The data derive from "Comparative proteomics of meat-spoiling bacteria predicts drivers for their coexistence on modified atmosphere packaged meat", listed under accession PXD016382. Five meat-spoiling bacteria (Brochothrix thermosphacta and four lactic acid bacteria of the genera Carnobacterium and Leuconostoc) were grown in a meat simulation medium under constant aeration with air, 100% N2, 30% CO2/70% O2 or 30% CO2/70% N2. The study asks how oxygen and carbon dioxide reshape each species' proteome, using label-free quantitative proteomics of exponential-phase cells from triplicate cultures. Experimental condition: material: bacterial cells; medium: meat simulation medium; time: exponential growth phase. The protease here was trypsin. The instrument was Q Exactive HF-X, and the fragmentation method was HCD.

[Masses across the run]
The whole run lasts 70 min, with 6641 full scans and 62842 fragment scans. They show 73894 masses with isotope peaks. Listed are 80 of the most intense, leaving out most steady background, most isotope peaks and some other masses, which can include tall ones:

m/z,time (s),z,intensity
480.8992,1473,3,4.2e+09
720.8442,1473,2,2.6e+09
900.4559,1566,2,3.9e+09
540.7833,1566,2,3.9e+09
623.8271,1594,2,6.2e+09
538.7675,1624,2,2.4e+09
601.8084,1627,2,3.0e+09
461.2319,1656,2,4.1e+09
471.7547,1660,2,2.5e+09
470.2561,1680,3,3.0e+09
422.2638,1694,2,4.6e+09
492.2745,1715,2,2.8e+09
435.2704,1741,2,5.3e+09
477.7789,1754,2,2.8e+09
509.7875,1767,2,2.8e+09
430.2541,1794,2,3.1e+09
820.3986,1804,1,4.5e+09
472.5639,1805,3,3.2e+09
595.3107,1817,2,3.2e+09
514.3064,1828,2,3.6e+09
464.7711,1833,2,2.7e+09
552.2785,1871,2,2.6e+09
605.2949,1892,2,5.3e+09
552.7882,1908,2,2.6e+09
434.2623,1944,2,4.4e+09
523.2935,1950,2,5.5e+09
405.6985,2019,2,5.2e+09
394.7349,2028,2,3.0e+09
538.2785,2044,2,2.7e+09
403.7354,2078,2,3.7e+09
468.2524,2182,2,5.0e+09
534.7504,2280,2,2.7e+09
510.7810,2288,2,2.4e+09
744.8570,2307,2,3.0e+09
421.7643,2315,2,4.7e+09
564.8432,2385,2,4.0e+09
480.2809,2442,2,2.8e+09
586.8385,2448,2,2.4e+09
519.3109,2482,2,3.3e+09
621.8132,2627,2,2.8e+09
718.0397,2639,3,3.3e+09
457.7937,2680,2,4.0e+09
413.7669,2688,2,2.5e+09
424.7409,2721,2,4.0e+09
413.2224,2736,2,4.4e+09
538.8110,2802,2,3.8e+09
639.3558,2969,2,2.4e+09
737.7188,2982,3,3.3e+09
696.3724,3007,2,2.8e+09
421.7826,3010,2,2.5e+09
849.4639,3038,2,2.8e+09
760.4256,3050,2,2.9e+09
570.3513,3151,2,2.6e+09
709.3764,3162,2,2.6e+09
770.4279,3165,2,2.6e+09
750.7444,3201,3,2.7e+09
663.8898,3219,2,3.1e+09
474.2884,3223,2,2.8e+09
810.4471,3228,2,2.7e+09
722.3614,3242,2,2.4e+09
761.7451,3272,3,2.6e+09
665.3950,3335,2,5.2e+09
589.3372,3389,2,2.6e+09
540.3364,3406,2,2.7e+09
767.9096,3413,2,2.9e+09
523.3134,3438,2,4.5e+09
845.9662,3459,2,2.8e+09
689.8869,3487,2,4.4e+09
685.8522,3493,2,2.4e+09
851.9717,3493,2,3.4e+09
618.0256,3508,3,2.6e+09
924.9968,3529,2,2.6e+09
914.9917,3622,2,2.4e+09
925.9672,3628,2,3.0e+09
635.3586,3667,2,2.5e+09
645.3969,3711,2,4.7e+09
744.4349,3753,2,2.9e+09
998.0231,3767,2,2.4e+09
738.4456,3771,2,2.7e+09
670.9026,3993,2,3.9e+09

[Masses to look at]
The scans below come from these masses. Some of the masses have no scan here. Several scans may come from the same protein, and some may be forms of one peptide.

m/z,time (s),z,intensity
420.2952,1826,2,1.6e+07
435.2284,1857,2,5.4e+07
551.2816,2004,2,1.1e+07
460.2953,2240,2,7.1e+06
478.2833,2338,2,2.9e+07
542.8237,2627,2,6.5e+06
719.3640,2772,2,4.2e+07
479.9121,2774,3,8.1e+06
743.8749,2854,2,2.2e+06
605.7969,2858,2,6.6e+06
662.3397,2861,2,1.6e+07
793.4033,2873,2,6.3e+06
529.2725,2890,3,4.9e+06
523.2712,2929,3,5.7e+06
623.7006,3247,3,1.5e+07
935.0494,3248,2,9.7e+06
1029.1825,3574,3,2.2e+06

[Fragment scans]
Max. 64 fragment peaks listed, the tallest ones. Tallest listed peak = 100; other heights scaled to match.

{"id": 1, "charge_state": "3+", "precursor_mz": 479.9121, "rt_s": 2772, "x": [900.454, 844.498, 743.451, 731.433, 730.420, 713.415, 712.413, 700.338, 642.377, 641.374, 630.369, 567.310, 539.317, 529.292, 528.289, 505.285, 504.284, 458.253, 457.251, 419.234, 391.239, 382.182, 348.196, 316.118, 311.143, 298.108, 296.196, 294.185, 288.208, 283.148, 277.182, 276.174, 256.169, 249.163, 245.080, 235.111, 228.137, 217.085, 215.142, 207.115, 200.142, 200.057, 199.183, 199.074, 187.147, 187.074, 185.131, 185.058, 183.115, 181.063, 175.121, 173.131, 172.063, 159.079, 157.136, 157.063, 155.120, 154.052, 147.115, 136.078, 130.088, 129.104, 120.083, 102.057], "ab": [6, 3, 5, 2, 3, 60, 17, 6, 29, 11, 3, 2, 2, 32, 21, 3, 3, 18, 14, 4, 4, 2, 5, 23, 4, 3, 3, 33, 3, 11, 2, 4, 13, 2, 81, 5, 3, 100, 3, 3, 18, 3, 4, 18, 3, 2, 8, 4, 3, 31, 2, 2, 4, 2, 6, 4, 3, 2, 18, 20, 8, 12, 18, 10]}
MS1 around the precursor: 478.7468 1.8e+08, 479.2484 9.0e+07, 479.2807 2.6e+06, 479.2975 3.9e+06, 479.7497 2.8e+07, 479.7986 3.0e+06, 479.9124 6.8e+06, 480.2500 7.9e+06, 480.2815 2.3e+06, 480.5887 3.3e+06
Potential peptides:
1) NIFYSLSDDHVK [90%]
Source protein: Metalloregulator ArsR/SmtB family transcription factor (RAK27_07740, A0AAW9K5N7)
Identified fragments: imm F (120.083) | y1-NH3 (130.088) | imm Y (136.078) | y1 (147.115) | a2 (200.142) | b2 (228.137) | y6 (700.338) | y8 (900.454)

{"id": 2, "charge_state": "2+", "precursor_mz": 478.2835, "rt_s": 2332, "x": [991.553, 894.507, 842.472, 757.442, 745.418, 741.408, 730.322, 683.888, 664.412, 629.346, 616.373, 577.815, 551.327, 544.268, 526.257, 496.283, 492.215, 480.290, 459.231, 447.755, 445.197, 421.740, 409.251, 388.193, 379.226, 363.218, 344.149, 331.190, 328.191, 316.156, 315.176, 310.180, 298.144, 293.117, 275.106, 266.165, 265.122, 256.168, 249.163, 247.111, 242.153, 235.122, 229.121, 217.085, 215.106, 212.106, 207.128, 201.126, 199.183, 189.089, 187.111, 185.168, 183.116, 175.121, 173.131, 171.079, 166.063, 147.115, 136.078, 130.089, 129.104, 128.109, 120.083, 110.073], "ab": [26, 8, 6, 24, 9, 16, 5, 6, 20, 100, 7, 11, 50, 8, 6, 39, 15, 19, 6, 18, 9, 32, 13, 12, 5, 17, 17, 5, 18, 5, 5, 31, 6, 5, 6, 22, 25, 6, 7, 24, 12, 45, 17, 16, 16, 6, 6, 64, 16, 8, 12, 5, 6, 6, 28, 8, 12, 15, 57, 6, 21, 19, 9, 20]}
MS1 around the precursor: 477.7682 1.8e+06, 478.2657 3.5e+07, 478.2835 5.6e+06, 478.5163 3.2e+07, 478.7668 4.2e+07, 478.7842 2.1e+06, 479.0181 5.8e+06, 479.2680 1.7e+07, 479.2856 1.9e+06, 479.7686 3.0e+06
Potential peptides:
1) LPEADIVAK [90%]
Source protein: Metalloregulator ArsR/SmtB family transcription factor (RAK27_07740, A0AAW9K5N7)
Identified fragments: y1-H2O (129.104) | y1-NH3 (130.089) | y1 (147.115) | y2-NH3 (201.126) | y8^2+ (421.740) | b5 (526.257) | y6 (616.373) | y7 (745.418) | y8 (842.472)

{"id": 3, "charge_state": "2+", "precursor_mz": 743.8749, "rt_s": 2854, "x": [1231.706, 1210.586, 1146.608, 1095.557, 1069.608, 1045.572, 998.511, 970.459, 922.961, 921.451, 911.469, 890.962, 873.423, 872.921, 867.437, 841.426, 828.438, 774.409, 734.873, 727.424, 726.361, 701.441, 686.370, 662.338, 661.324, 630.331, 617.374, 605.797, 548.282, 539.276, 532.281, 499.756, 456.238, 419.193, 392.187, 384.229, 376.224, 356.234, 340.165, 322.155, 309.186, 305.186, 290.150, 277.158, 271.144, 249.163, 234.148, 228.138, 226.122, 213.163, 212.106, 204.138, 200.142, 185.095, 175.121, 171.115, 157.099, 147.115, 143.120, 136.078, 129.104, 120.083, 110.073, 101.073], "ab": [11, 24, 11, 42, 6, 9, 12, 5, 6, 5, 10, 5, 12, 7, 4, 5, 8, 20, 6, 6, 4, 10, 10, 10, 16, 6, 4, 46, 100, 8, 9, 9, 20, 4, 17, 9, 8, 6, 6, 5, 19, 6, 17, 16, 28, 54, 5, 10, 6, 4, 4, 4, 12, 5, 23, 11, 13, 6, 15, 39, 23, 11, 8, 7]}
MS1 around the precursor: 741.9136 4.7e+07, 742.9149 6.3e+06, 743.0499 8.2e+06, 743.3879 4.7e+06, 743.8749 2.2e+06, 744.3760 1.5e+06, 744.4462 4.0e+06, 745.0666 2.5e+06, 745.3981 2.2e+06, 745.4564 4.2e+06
Potential peptides:
1) YIDPSHLELEDR [99%]
Source protein: Small ribosomal subunit protein uS5 (rpsE, A0AAW9JV27)
Identified fragments: imm H (110.073) | imm Y (136.078) | int PS-CO (157.099) | y1 (175.121) | int PS (185.095) | a2 (249.163) | b2 (277.158) | y2 (290.150) | int PSH (322.155) | b3 (392.187) | y3 (419.193) | y7^2+ (456.238) | y8^2+ (499.756) | y4 (532.281) | y9-H2O^2+ (539.276) | y9^2+ (548.282) | y10^2+ (605.797) | y5 (661.324) | y11^2+ (662.338) | p-H2O^2+ (734.873) | y6 (774.409) | y7 (911.469) | y8 (998.511) | y9 (1095.557) | y10 (1210.586)

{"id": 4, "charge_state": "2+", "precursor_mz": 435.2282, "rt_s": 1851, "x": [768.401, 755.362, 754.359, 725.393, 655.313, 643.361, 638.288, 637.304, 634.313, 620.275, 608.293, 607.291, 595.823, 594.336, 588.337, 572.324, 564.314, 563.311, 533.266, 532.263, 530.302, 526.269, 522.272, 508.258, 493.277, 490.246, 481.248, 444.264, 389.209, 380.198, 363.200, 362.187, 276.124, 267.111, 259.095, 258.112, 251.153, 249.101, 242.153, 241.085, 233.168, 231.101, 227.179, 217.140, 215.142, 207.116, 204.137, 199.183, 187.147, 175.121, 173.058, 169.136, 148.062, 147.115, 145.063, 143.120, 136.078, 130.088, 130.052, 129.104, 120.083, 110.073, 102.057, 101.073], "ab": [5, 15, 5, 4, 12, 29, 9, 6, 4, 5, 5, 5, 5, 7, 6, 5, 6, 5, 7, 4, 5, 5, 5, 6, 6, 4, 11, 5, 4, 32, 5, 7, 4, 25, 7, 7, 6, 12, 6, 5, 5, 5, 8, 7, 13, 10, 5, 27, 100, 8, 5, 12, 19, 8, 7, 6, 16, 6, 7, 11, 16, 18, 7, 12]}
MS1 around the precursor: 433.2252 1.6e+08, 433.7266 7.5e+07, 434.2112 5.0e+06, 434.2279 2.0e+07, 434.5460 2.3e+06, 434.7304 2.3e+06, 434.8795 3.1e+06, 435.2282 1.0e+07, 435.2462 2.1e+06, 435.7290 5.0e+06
Potential peptides:
1) TLEHIQE [99%]
Source protein: Metalloregulator ArsR/SmtB family transcription factor (RAK27_07740, A0AAW9K5N7)
Identified fragments: imm Q (101.073) | imm E (102.057) | imm H (110.073) | y1-H2O (130.052) | y1 (148.062) | a2 (187.147) | b2 (215.142) | y2-H2O (258.112) | y2-NH3 (259.095) | y2 (276.124) | int LEH-H2O (362.187) | int LEH (380.198) | y3 (389.209) | b4 (481.248) | y4-H2O (508.258) | y4 (526.269) | b5 (594.336) | y5-H2O (637.304) | y5-NH3 (638.288) | y5 (655.313) | y6 (768.401)

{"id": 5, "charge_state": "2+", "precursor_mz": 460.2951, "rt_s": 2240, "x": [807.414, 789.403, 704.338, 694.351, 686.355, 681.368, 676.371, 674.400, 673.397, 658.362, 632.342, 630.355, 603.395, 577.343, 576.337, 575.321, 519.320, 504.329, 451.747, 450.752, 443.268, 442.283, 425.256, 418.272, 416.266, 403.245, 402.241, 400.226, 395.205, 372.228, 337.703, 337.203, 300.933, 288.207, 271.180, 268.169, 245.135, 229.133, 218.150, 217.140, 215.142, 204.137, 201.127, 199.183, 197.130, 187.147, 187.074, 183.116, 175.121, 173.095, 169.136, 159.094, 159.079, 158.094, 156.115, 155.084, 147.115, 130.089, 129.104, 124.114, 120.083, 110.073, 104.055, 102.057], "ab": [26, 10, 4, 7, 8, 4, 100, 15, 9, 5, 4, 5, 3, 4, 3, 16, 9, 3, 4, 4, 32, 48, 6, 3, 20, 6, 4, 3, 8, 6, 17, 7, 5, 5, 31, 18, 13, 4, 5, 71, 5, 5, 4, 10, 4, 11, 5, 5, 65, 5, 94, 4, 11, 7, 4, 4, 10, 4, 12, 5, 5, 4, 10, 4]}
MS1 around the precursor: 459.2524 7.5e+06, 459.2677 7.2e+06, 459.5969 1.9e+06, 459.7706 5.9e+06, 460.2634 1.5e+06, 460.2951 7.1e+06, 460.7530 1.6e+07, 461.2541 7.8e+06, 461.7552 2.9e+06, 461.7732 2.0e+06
Potential peptides: no reliable match

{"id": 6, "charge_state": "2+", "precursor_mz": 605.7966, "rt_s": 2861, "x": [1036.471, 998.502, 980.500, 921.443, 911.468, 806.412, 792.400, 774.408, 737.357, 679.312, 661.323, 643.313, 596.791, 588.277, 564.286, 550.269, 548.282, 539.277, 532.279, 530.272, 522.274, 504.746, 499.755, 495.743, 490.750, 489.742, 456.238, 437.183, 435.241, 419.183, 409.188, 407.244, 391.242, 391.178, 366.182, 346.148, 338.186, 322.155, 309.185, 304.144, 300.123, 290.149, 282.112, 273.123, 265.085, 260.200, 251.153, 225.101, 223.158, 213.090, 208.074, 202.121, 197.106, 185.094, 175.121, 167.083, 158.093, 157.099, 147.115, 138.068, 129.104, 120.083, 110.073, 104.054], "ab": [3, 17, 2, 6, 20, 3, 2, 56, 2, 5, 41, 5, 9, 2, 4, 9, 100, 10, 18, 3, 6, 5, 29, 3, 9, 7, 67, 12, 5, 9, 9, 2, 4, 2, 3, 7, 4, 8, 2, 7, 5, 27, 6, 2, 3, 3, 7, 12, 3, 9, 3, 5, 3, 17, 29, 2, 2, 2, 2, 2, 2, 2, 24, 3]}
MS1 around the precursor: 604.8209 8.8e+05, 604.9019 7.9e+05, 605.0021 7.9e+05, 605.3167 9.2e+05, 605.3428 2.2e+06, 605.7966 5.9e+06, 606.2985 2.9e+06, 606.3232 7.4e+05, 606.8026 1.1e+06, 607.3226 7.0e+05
Against scan 3, this peptide measures about 276.16 Da lighter. The peaks in common include scan 3's y4, y5, y6, y7, y7^2+, y8, y8^2+ and y9^2+.
Potential peptides:
1) DPSHLELEDR [99%]
Source protein: Small ribosomal subunit protein uS5 (rpsE, A0AAW9JV27)
Identified fragments: imm H (110.073) | y1-NH3 (158.093) | y1 (175.121) | a2 (185.094) | int SH-CO (197.106) | b2 (213.090) | int HL-CO (223.158) | int SH (225.101) | int HL (251.153) | y2-NH3 (273.123) | b3-H2O (282.112) | y2 (290.149) | b3 (300.123) | int PSH-H2O (304.144) | int PSH (322.155) | int SHL (338.186) | a4 (409.188) | int PSHL (435.241) | b4 (437.183) | y7^2+ (456.238) | y8-H2O^2+ (490.750) | y8^2+ (499.755) | a5 (522.274) | y4 (532.279) | y9-H2O^2+ (539.277) | y9^2+ (548.282) | b5 (550.269) | int PSHLE (564.286) | p-H2O^2+ (596.791) | y5-H2O (643.313) | y5 (661.323) | b6 (679.312) | y6 (774.408) | b7 (792.400) | y7 (911.468) | b8 (921.443) | y8-H2O (980.500) | y8 (998.502) | b9 (1036.471)

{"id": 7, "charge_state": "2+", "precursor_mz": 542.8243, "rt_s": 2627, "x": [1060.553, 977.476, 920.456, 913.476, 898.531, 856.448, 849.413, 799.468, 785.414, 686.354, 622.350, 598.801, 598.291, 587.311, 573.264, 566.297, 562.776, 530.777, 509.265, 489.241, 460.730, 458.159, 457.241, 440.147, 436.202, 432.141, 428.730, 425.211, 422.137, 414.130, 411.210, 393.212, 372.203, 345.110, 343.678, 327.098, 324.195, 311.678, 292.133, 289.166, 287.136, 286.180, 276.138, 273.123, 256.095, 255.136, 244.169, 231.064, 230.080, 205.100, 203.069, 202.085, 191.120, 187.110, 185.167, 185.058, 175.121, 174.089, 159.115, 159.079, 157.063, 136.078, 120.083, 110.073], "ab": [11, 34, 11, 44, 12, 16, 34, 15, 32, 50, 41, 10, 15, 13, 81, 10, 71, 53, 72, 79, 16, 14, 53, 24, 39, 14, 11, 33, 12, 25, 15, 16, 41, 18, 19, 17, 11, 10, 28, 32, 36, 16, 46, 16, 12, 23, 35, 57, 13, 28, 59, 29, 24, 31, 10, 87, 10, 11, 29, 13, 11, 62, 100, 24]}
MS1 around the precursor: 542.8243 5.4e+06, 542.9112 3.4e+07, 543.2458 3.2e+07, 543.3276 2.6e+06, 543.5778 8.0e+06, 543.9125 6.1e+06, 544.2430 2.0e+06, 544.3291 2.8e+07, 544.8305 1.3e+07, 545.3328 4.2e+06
Potential peptides:
1) SVVLVVEDPK [90%]
Source protein: Recombination protein RecR (recR, A0AAW9K0Y4)
Identified fragments: a2 (159.115) | b2 (187.110) | y2 (244.169) | b3 (286.180) | y5 (587.311) | y7 (799.468) | y8 (898.531)
Likely also present: DDNSAFGAYLHM[Oxidation]GGR/3 at m/z 542.91, with y1 (175.121) | b2 (231.064) | y3 (289.166) | b3 (345.110) | b4 (432.141) | y4 (436.202) | y5 (573.264) | y6 (686.354) | y7 (849.413) | y8 (920.456) | y9 (977.476)

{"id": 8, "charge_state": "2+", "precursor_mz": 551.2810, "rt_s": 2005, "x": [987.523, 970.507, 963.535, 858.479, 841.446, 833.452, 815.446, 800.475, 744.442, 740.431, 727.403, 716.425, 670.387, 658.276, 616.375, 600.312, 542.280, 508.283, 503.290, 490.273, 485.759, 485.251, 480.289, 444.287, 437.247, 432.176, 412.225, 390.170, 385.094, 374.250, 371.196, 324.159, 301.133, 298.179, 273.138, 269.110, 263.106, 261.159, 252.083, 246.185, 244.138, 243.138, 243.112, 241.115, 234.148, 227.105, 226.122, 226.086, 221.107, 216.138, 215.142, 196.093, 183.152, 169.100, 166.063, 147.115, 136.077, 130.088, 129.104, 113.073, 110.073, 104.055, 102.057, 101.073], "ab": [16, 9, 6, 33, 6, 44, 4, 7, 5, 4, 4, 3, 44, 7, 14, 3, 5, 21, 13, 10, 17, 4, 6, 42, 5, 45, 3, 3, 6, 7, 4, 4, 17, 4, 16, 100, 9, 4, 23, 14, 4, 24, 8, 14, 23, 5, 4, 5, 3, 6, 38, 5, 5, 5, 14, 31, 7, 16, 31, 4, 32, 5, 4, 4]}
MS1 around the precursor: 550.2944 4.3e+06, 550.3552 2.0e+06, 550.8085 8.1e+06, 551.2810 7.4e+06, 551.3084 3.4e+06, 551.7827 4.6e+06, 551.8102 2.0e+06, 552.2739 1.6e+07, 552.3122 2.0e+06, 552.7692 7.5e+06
Potential peptides:
1) MHYPEPISK [99%]
Source protein: Recombination protein RecR (recR, A0AAW9K0Y4)
Identified fragments: imm E (102.057) | imm M (104.055) | imm H (110.073) | y1-H2O (129.104) | y1-NH3 (130.088) | imm Y (136.077) | y1 (147.115) | y2-H2O (216.138) | int PE (227.105) | y2 (234.148) | a2 (241.115) | b2 (269.110) | int HY-CO (273.138) | int PIS (298.179) | int HY (301.133) | int PEP (324.159) | int YPE (390.170) | b3 (432.176) | int PEPI (437.247) | y4 (444.287) | y8^2+ (485.759) | p-H2O^2+ (542.280) | b5 (658.276) | y6 (670.387) | y7-H2O (815.446) | y7 (833.452) | y8 (970.507)

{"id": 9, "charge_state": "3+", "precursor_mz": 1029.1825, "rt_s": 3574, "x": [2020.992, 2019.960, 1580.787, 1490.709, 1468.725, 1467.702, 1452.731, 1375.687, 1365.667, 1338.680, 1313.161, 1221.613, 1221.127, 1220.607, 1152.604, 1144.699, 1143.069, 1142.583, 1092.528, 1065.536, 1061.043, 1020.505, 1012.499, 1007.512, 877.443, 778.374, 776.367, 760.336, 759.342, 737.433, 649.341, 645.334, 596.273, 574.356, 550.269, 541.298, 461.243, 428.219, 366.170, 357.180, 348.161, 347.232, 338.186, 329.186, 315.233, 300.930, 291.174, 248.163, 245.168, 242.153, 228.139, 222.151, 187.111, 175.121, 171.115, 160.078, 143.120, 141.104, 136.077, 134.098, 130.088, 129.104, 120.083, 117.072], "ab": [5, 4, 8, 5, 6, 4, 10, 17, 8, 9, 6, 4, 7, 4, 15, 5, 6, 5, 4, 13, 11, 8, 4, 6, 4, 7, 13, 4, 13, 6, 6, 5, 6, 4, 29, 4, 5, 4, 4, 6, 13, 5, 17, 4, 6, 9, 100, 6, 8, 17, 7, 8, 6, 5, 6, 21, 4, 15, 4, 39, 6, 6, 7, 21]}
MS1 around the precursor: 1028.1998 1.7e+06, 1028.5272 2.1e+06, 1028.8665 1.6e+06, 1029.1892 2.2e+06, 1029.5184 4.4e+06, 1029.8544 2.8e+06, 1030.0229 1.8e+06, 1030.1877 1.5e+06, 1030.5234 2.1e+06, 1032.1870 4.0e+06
Potential peptides: no reliable match

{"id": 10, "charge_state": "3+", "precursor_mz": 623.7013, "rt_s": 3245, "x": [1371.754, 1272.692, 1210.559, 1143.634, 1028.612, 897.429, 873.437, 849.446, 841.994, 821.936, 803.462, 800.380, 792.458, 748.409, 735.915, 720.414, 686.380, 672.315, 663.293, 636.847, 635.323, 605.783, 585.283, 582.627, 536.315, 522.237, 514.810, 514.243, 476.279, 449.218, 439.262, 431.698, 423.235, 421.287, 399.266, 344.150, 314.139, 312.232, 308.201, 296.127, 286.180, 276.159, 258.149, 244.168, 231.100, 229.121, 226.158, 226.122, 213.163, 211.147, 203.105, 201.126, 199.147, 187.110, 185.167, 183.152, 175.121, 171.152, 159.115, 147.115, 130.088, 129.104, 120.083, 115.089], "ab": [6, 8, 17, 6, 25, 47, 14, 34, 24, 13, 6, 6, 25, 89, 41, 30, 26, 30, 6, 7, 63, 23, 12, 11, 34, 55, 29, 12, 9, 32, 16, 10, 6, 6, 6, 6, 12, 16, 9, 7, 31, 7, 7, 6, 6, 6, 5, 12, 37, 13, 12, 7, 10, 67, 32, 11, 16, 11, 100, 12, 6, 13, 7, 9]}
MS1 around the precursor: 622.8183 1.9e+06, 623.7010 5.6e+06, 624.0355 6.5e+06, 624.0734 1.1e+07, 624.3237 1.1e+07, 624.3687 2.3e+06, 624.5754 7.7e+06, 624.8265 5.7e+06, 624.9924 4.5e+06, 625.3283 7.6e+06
Relative to scan 7, this peptide measures about 784.45 Da heavier. Recurring here: scan 7's b2 and b3. Moved by the same mass: scan 7's y2 to 1028.612 (y9 here), y5 to 1371.754 (y12 here).
Potential peptides:
1) SVVLVVEDPKDVISLEK [99%]
Source protein: Recombination protein RecR (recR, A0AAW9K0Y4)
Identified fragments: y1-H2O (129.104) | y1-NH3 (130.088) | y1 (147.115) | a2 (159.115) | b2 (187.110) | y2-H2O (258.149) | y2 (276.159) | b3 (286.180) | int VVL (312.232) | int VED (344.150) | b4 (399.266) | y4 (476.279) | y9^2+ (514.810) | y11^2+ (636.847) | y12^2+ (686.380) | y13^2+ (735.915) | y14^2+ (792.458) | y7 (803.462) | y15^2+ (841.994) | y9 (1028.612) | y10 (1143.634) | y11 (1272.692) | y12 (1371.754)

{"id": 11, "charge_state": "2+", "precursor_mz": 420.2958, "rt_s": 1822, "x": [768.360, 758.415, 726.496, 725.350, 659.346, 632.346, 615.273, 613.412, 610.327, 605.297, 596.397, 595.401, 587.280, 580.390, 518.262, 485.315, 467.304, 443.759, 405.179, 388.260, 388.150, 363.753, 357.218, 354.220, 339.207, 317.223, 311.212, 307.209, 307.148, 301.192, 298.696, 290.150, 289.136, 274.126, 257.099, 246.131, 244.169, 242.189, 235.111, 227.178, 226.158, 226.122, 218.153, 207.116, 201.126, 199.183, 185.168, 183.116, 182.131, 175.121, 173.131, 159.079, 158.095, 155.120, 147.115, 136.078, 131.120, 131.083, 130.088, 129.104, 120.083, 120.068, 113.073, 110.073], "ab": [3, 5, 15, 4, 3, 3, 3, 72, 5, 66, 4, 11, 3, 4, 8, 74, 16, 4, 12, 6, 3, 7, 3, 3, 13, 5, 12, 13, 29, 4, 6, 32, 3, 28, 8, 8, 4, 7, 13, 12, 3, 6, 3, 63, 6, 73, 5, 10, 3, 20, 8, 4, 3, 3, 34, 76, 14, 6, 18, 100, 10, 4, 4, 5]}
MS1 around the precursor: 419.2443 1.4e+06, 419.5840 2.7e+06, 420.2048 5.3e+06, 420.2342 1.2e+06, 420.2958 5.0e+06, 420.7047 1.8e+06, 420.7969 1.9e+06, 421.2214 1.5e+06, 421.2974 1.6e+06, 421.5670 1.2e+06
Potential peptides:
1) LIKPAGIK [98%]
Source protein: Recombination protein RecR (recR, A0AAW9K0Y4)
Identified fragments: y1-H2O (129.104) | y1-NH3 (130.088) | y1 (147.115) | a2 (199.183) | b4-NH3^2+ (218.153) | int PAG (226.122) | b2 (227.178) | y2-H2O (242.189) | y6-NH3^2+ (298.696) | y6^2+ (307.209) | y3 (317.223) | int PAGI (339.207) | int KPAG (354.220) | y7^2+ (363.753) | y4 (388.260) | y5 (485.315) | b6 (580.390) | y6 (613.412) | y7 (726.496)

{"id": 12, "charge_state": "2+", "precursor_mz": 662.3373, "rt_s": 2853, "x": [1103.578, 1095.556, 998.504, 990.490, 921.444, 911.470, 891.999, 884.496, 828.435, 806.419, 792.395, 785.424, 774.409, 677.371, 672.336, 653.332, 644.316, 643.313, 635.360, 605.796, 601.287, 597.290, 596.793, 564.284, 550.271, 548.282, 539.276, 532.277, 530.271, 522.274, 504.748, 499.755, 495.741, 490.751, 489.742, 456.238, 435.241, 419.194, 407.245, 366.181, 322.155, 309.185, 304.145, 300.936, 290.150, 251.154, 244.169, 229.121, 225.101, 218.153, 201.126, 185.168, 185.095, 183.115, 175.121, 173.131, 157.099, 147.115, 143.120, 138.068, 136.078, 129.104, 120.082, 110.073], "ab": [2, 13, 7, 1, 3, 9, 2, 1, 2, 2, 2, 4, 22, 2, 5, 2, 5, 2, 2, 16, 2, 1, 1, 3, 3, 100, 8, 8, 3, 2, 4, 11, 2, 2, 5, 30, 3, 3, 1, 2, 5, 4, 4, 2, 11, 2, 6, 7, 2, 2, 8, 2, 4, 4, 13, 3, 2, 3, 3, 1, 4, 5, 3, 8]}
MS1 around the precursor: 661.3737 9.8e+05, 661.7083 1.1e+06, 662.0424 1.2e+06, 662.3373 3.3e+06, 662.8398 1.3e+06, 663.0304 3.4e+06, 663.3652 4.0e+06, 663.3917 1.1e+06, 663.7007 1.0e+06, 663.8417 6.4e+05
Relative to scan 6, the neutral mass is about 113.08 Da heavier. Recurring here: scan 6's y2, y4, y6, y7, y7^2+, y8, y8^2+ and y9^2+. Shifted by that mass: scan 6's b4 to 550.271 (b5 here), b6 to 792.395 (b7 here).
Potential peptides:
1) IDPSHLELEDR [99%]
Source protein: Small ribosomal subunit protein uS5 (rpsE, A0AAW9JV27)
Identified fragments: imm H (110.073) | int PS-CO (157.099) | y1 (175.121) | int PS (185.095) | a2 (201.126) | int SH (225.101) | b2 (229.121) | int HL (251.154) | y2 (290.150) | int PSH-H2O (304.145) | int PSH (322.155) | y3 (419.194) | int PSHL (435.241) | y7^2+ (456.238) | y8-H2O^2+ (490.751) | y8^2+ (499.755) | a5 (522.274) | y4 (532.277) | y9-H2O^2+ (539.276) | y9^2+ (548.282) | b5 (550.271) | int PSHLE (564.284) | y10-H2O^2+ (596.793) | y10-H2O^2+ M+1 (597.290) | y10^2+ (605.796) | y5-H2O (643.313) | p-H2O^2+ (653.332) | int PSHLEL (677.371) | y6 (774.409) | b7 (792.395) | y7 (911.470) | y8 (998.504) | y9 (1095.556)

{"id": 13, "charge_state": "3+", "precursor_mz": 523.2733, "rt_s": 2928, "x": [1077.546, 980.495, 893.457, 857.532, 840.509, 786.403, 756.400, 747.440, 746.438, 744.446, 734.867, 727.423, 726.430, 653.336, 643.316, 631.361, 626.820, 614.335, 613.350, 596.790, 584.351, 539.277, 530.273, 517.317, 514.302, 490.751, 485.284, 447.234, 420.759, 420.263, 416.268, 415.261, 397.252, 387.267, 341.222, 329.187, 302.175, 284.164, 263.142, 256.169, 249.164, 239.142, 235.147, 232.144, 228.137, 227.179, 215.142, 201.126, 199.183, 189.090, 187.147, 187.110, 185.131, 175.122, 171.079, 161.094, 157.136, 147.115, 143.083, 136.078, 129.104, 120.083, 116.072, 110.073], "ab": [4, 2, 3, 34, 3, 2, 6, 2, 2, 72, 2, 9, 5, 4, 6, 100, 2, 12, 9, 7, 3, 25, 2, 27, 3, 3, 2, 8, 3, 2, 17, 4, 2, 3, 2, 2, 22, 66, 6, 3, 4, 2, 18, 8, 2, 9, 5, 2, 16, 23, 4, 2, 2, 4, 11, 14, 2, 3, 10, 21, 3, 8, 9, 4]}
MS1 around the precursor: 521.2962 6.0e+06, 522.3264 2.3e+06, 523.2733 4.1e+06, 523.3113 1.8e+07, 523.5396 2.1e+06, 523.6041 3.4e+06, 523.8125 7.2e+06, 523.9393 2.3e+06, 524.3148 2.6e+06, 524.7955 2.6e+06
Potential peptides:
1) VYIDPSHLELED[Dehydrated]R [45%]
2) VYIDPSHLELE[Dehydrated]DR [20%]
3) VYIDPSHLE[Dehydrated]LEDR [20%]
The fragments leave the site open.
Source protein: Small ribosomal subunit protein uS5 (rpsE, A0AAW9JV27)
Identified fragments, taking the likeliest candidate: imm H (110.073) | imm Y (136.078) | y1 (175.122) | a2 (235.147) | b2 (263.142) | y7^2+ (447.234) | y8^2+ (490.751) | y9-H2O^2+ (530.273) | y9^2+ (539.277) | y10^2+ (596.790) | y5 (643.316) | y11^2+ (653.336) | y12^2+ (734.867) | y6 (756.400) | y7 (893.457) | y8 (980.495) | y9 (1077.546)

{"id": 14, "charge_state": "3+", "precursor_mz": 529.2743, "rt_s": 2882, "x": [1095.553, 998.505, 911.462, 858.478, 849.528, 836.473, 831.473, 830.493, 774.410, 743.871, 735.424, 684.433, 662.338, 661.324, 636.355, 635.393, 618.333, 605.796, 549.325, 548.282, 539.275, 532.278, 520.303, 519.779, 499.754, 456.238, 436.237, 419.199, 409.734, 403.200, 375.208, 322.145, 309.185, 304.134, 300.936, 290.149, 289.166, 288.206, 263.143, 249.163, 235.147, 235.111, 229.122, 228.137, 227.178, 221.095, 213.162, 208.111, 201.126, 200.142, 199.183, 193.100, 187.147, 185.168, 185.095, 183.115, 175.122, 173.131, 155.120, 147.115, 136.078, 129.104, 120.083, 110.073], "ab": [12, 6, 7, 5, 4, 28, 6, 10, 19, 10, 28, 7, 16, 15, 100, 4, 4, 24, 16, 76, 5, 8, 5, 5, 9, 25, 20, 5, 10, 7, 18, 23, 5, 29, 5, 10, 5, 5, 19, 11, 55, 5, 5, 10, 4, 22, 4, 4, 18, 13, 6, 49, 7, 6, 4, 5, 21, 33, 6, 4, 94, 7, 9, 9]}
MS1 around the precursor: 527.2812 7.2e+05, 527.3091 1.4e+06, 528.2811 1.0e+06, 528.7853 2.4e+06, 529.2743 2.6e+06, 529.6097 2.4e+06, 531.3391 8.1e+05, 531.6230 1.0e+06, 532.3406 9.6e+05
Compared with scan 3, the neutral mass is about 99.07 Da heavier. The peaks in common include scan 3's y7, y7^2+, y8, y8^2+, y9, y9^2+, y10^2+ and y11^2+.
Potential peptides:
1) VYIDPSHLELEDR [99%]
Source protein: Small ribosomal subunit protein uS5 (rpsE, A0AAW9JV27)
Identified fragments: imm H (110.073) | imm Y (136.078) | y1 (175.122) | int PS (185.095) | int ID-CO (201.126) | int ID (229.122) | a2 (235.147) | b2 (263.143) | y2 (290.149) | y7^2+ (456.238) | y8^2+ (499.754) | y4 (532.278) | y9-H2O^2+ (539.275) | y9^2+ (548.282) | y10^2+ (605.796) | y5 (661.324) | y11^2+ (662.338) | y12^2+ (743.871) | y6 (774.410) | y7 (911.462) | y8 (998.505) | y9 (1095.553)
Likely also present: GYTVSIFNR/2 at m/z 528.78, with b2 (221.095) | y2 (289.166) | b3 (322.145) | y3 (436.237) | y4 (549.325) | y5 (636.355) | y6 (735.424) | y7 (836.473)

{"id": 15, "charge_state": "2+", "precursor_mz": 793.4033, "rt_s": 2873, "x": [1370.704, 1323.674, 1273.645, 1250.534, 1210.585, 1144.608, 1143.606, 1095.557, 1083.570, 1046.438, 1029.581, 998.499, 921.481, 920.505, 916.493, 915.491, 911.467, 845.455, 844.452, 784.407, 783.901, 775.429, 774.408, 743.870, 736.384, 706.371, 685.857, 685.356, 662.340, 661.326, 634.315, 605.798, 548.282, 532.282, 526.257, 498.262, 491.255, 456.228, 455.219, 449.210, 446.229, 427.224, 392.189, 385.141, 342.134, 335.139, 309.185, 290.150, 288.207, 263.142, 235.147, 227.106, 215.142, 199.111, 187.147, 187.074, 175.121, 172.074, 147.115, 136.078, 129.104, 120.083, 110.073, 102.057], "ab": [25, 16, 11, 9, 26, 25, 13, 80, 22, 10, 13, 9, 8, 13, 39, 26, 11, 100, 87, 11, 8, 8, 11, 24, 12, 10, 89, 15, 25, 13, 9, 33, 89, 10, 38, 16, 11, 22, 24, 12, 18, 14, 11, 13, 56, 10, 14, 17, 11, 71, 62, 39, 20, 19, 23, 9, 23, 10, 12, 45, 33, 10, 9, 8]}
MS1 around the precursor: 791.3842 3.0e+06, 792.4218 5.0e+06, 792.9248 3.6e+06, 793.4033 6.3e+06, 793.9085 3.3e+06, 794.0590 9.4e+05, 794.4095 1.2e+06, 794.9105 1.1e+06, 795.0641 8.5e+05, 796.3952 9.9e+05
Same neutral mass as scan 14, in a different charge state and at about the same time. The peaks in common include scan 14's y6, y7, y8, y9, y9^2+, y10^2+, y11^2+ and y12^2+.
Potential peptides:
1) VYIDPSHLELEDR [90%]
Source protein: Small ribosomal subunit protein uS5 (rpsE, A0AAW9JV27)
Identified fragments: imm E (102.057) | imm H (110.073) | imm Y (136.078) | y1 (175.121) | a2 (235.147) | b2 (263.142) | y2 (290.150) | int YID (392.189) | b4 (491.255) | y4 (532.282) | y9^2+ (548.282) | y10^2+ (605.798) | y5 (661.326) | y11^2+ (662.340) | y12^2+ (743.870) | y6 (774.408) | p-H2O^2+ (784.407) | y7 (911.467) | y8 (998.499) | y9 (1095.557) | y10 (1210.585) | y11 (1323.674)
Likely also present: ITPEDLAPITEQEK/2 at m/z 792.43, with y1 (147.115) | b2 (215.142) | y5 (634.315) | y7 (844.452) | y8 (915.491) | y10 (1143.606)

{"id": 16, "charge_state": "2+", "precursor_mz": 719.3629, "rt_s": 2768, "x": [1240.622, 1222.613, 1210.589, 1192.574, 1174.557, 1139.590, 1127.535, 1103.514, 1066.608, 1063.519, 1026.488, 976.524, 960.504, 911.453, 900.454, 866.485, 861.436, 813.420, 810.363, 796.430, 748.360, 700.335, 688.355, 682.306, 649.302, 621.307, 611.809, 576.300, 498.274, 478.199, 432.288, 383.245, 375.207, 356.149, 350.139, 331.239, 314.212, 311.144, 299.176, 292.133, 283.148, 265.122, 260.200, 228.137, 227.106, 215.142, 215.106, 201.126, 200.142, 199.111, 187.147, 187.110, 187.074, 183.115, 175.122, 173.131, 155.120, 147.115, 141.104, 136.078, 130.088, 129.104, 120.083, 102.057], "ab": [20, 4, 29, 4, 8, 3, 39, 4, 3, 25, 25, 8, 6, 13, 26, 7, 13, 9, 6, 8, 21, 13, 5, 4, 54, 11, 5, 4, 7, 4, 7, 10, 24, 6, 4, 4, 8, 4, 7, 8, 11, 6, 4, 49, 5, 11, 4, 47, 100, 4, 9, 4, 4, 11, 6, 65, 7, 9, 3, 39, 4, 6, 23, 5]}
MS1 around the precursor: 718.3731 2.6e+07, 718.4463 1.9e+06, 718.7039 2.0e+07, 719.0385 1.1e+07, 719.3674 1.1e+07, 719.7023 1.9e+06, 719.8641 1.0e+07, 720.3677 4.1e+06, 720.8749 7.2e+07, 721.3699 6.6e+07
The same neutral mass as scan 1, at another charge and at about the same time. The peaks in common include scan 1's b2, y1, y6 and y8.
Potential peptides:
1) NIFYSLSDDHVK [99%]
Source protein: Metalloregulator ArsR/SmtB family transcription factor (RAK27_07740, A0AAW9K5N7)
Identified fragments: imm F (120.083) | y1-H2O (129.104) | y1-NH3 (130.088) | imm Y (136.078) | y1 (147.115) | int SL-CO (173.131) | int SL-H2O (183.115) | a2 (200.142) | int SL (201.126) | b2 (228.137) | int FY-CO (283.148) | int FY (311.144) | b3 (375.207) | y3 (383.245) | y4 (498.274) | y6 (700.335) | y7 (813.420) | y8 (900.454) | y9 (1063.519) | y10-H2O (1192.574) | y10 (1210.589)

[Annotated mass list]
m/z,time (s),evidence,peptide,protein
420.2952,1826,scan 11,LIKPAGIK,recR
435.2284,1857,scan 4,TLEHIQE,Metalloregulator ArsR/SmtB family transcription factor (A0AAW9K5N7)
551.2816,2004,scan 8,MHYPEPISK,recR
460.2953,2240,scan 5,unlabelled,-
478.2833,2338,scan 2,LPEADIVAK,Metalloregulator ArsR/SmtB family transcription factor (A0AAW9K5N7)
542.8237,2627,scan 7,SVVLVVEDPK,recR
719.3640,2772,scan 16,NIFYSLSDDHVK,Metalloregulator ArsR/SmtB family transcription factor (A0AAW9K5N7)
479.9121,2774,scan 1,NIFYSLSDDHVK,Metalloregulator ArsR/SmtB family transcription factor (A0AAW9K5N7)
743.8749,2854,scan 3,YIDPSHLELEDR,rpsE
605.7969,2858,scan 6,DPSHLELEDR,rpsE
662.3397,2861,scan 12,IDPSHLELEDR,rpsE
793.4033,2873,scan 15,VYIDPSHLELEDR,rpsE
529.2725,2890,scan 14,VYIDPSHLELEDR,rpsE
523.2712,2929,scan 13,VYIDPSHLELED[Dehydrated]R (site uncertain),rpsE
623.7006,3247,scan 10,SVVLVVEDPKDVISLEK,recR
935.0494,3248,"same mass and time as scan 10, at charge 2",SVVLVVEDPKDVISLEK,recR
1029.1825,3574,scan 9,unlabelled,-

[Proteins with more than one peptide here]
- Scans 1, 2, 4 and 16: 3 peptides of Metalloregulator ArsR/SmtB family transcription factor (RAK27_07740, A0AAW9K5N7). These scans cover residues 20-28, 90-101 and 107-113 of its 113 residues.
- Scans 3, 6, 12, 13, 14 and 15: 4 peptides of Small ribosomal subunit protein uS5 (rpsE, A0AAW9JV27). These scans cover residues 2-14 of its 166 residues.
- Scans 7, 8, 10 and 11: 4 peptides of Recombination protein RecR (recR, A0AAW9K0Y4). These scans cover residues 1-9, 80-96 and 159-166 of its 198 residues.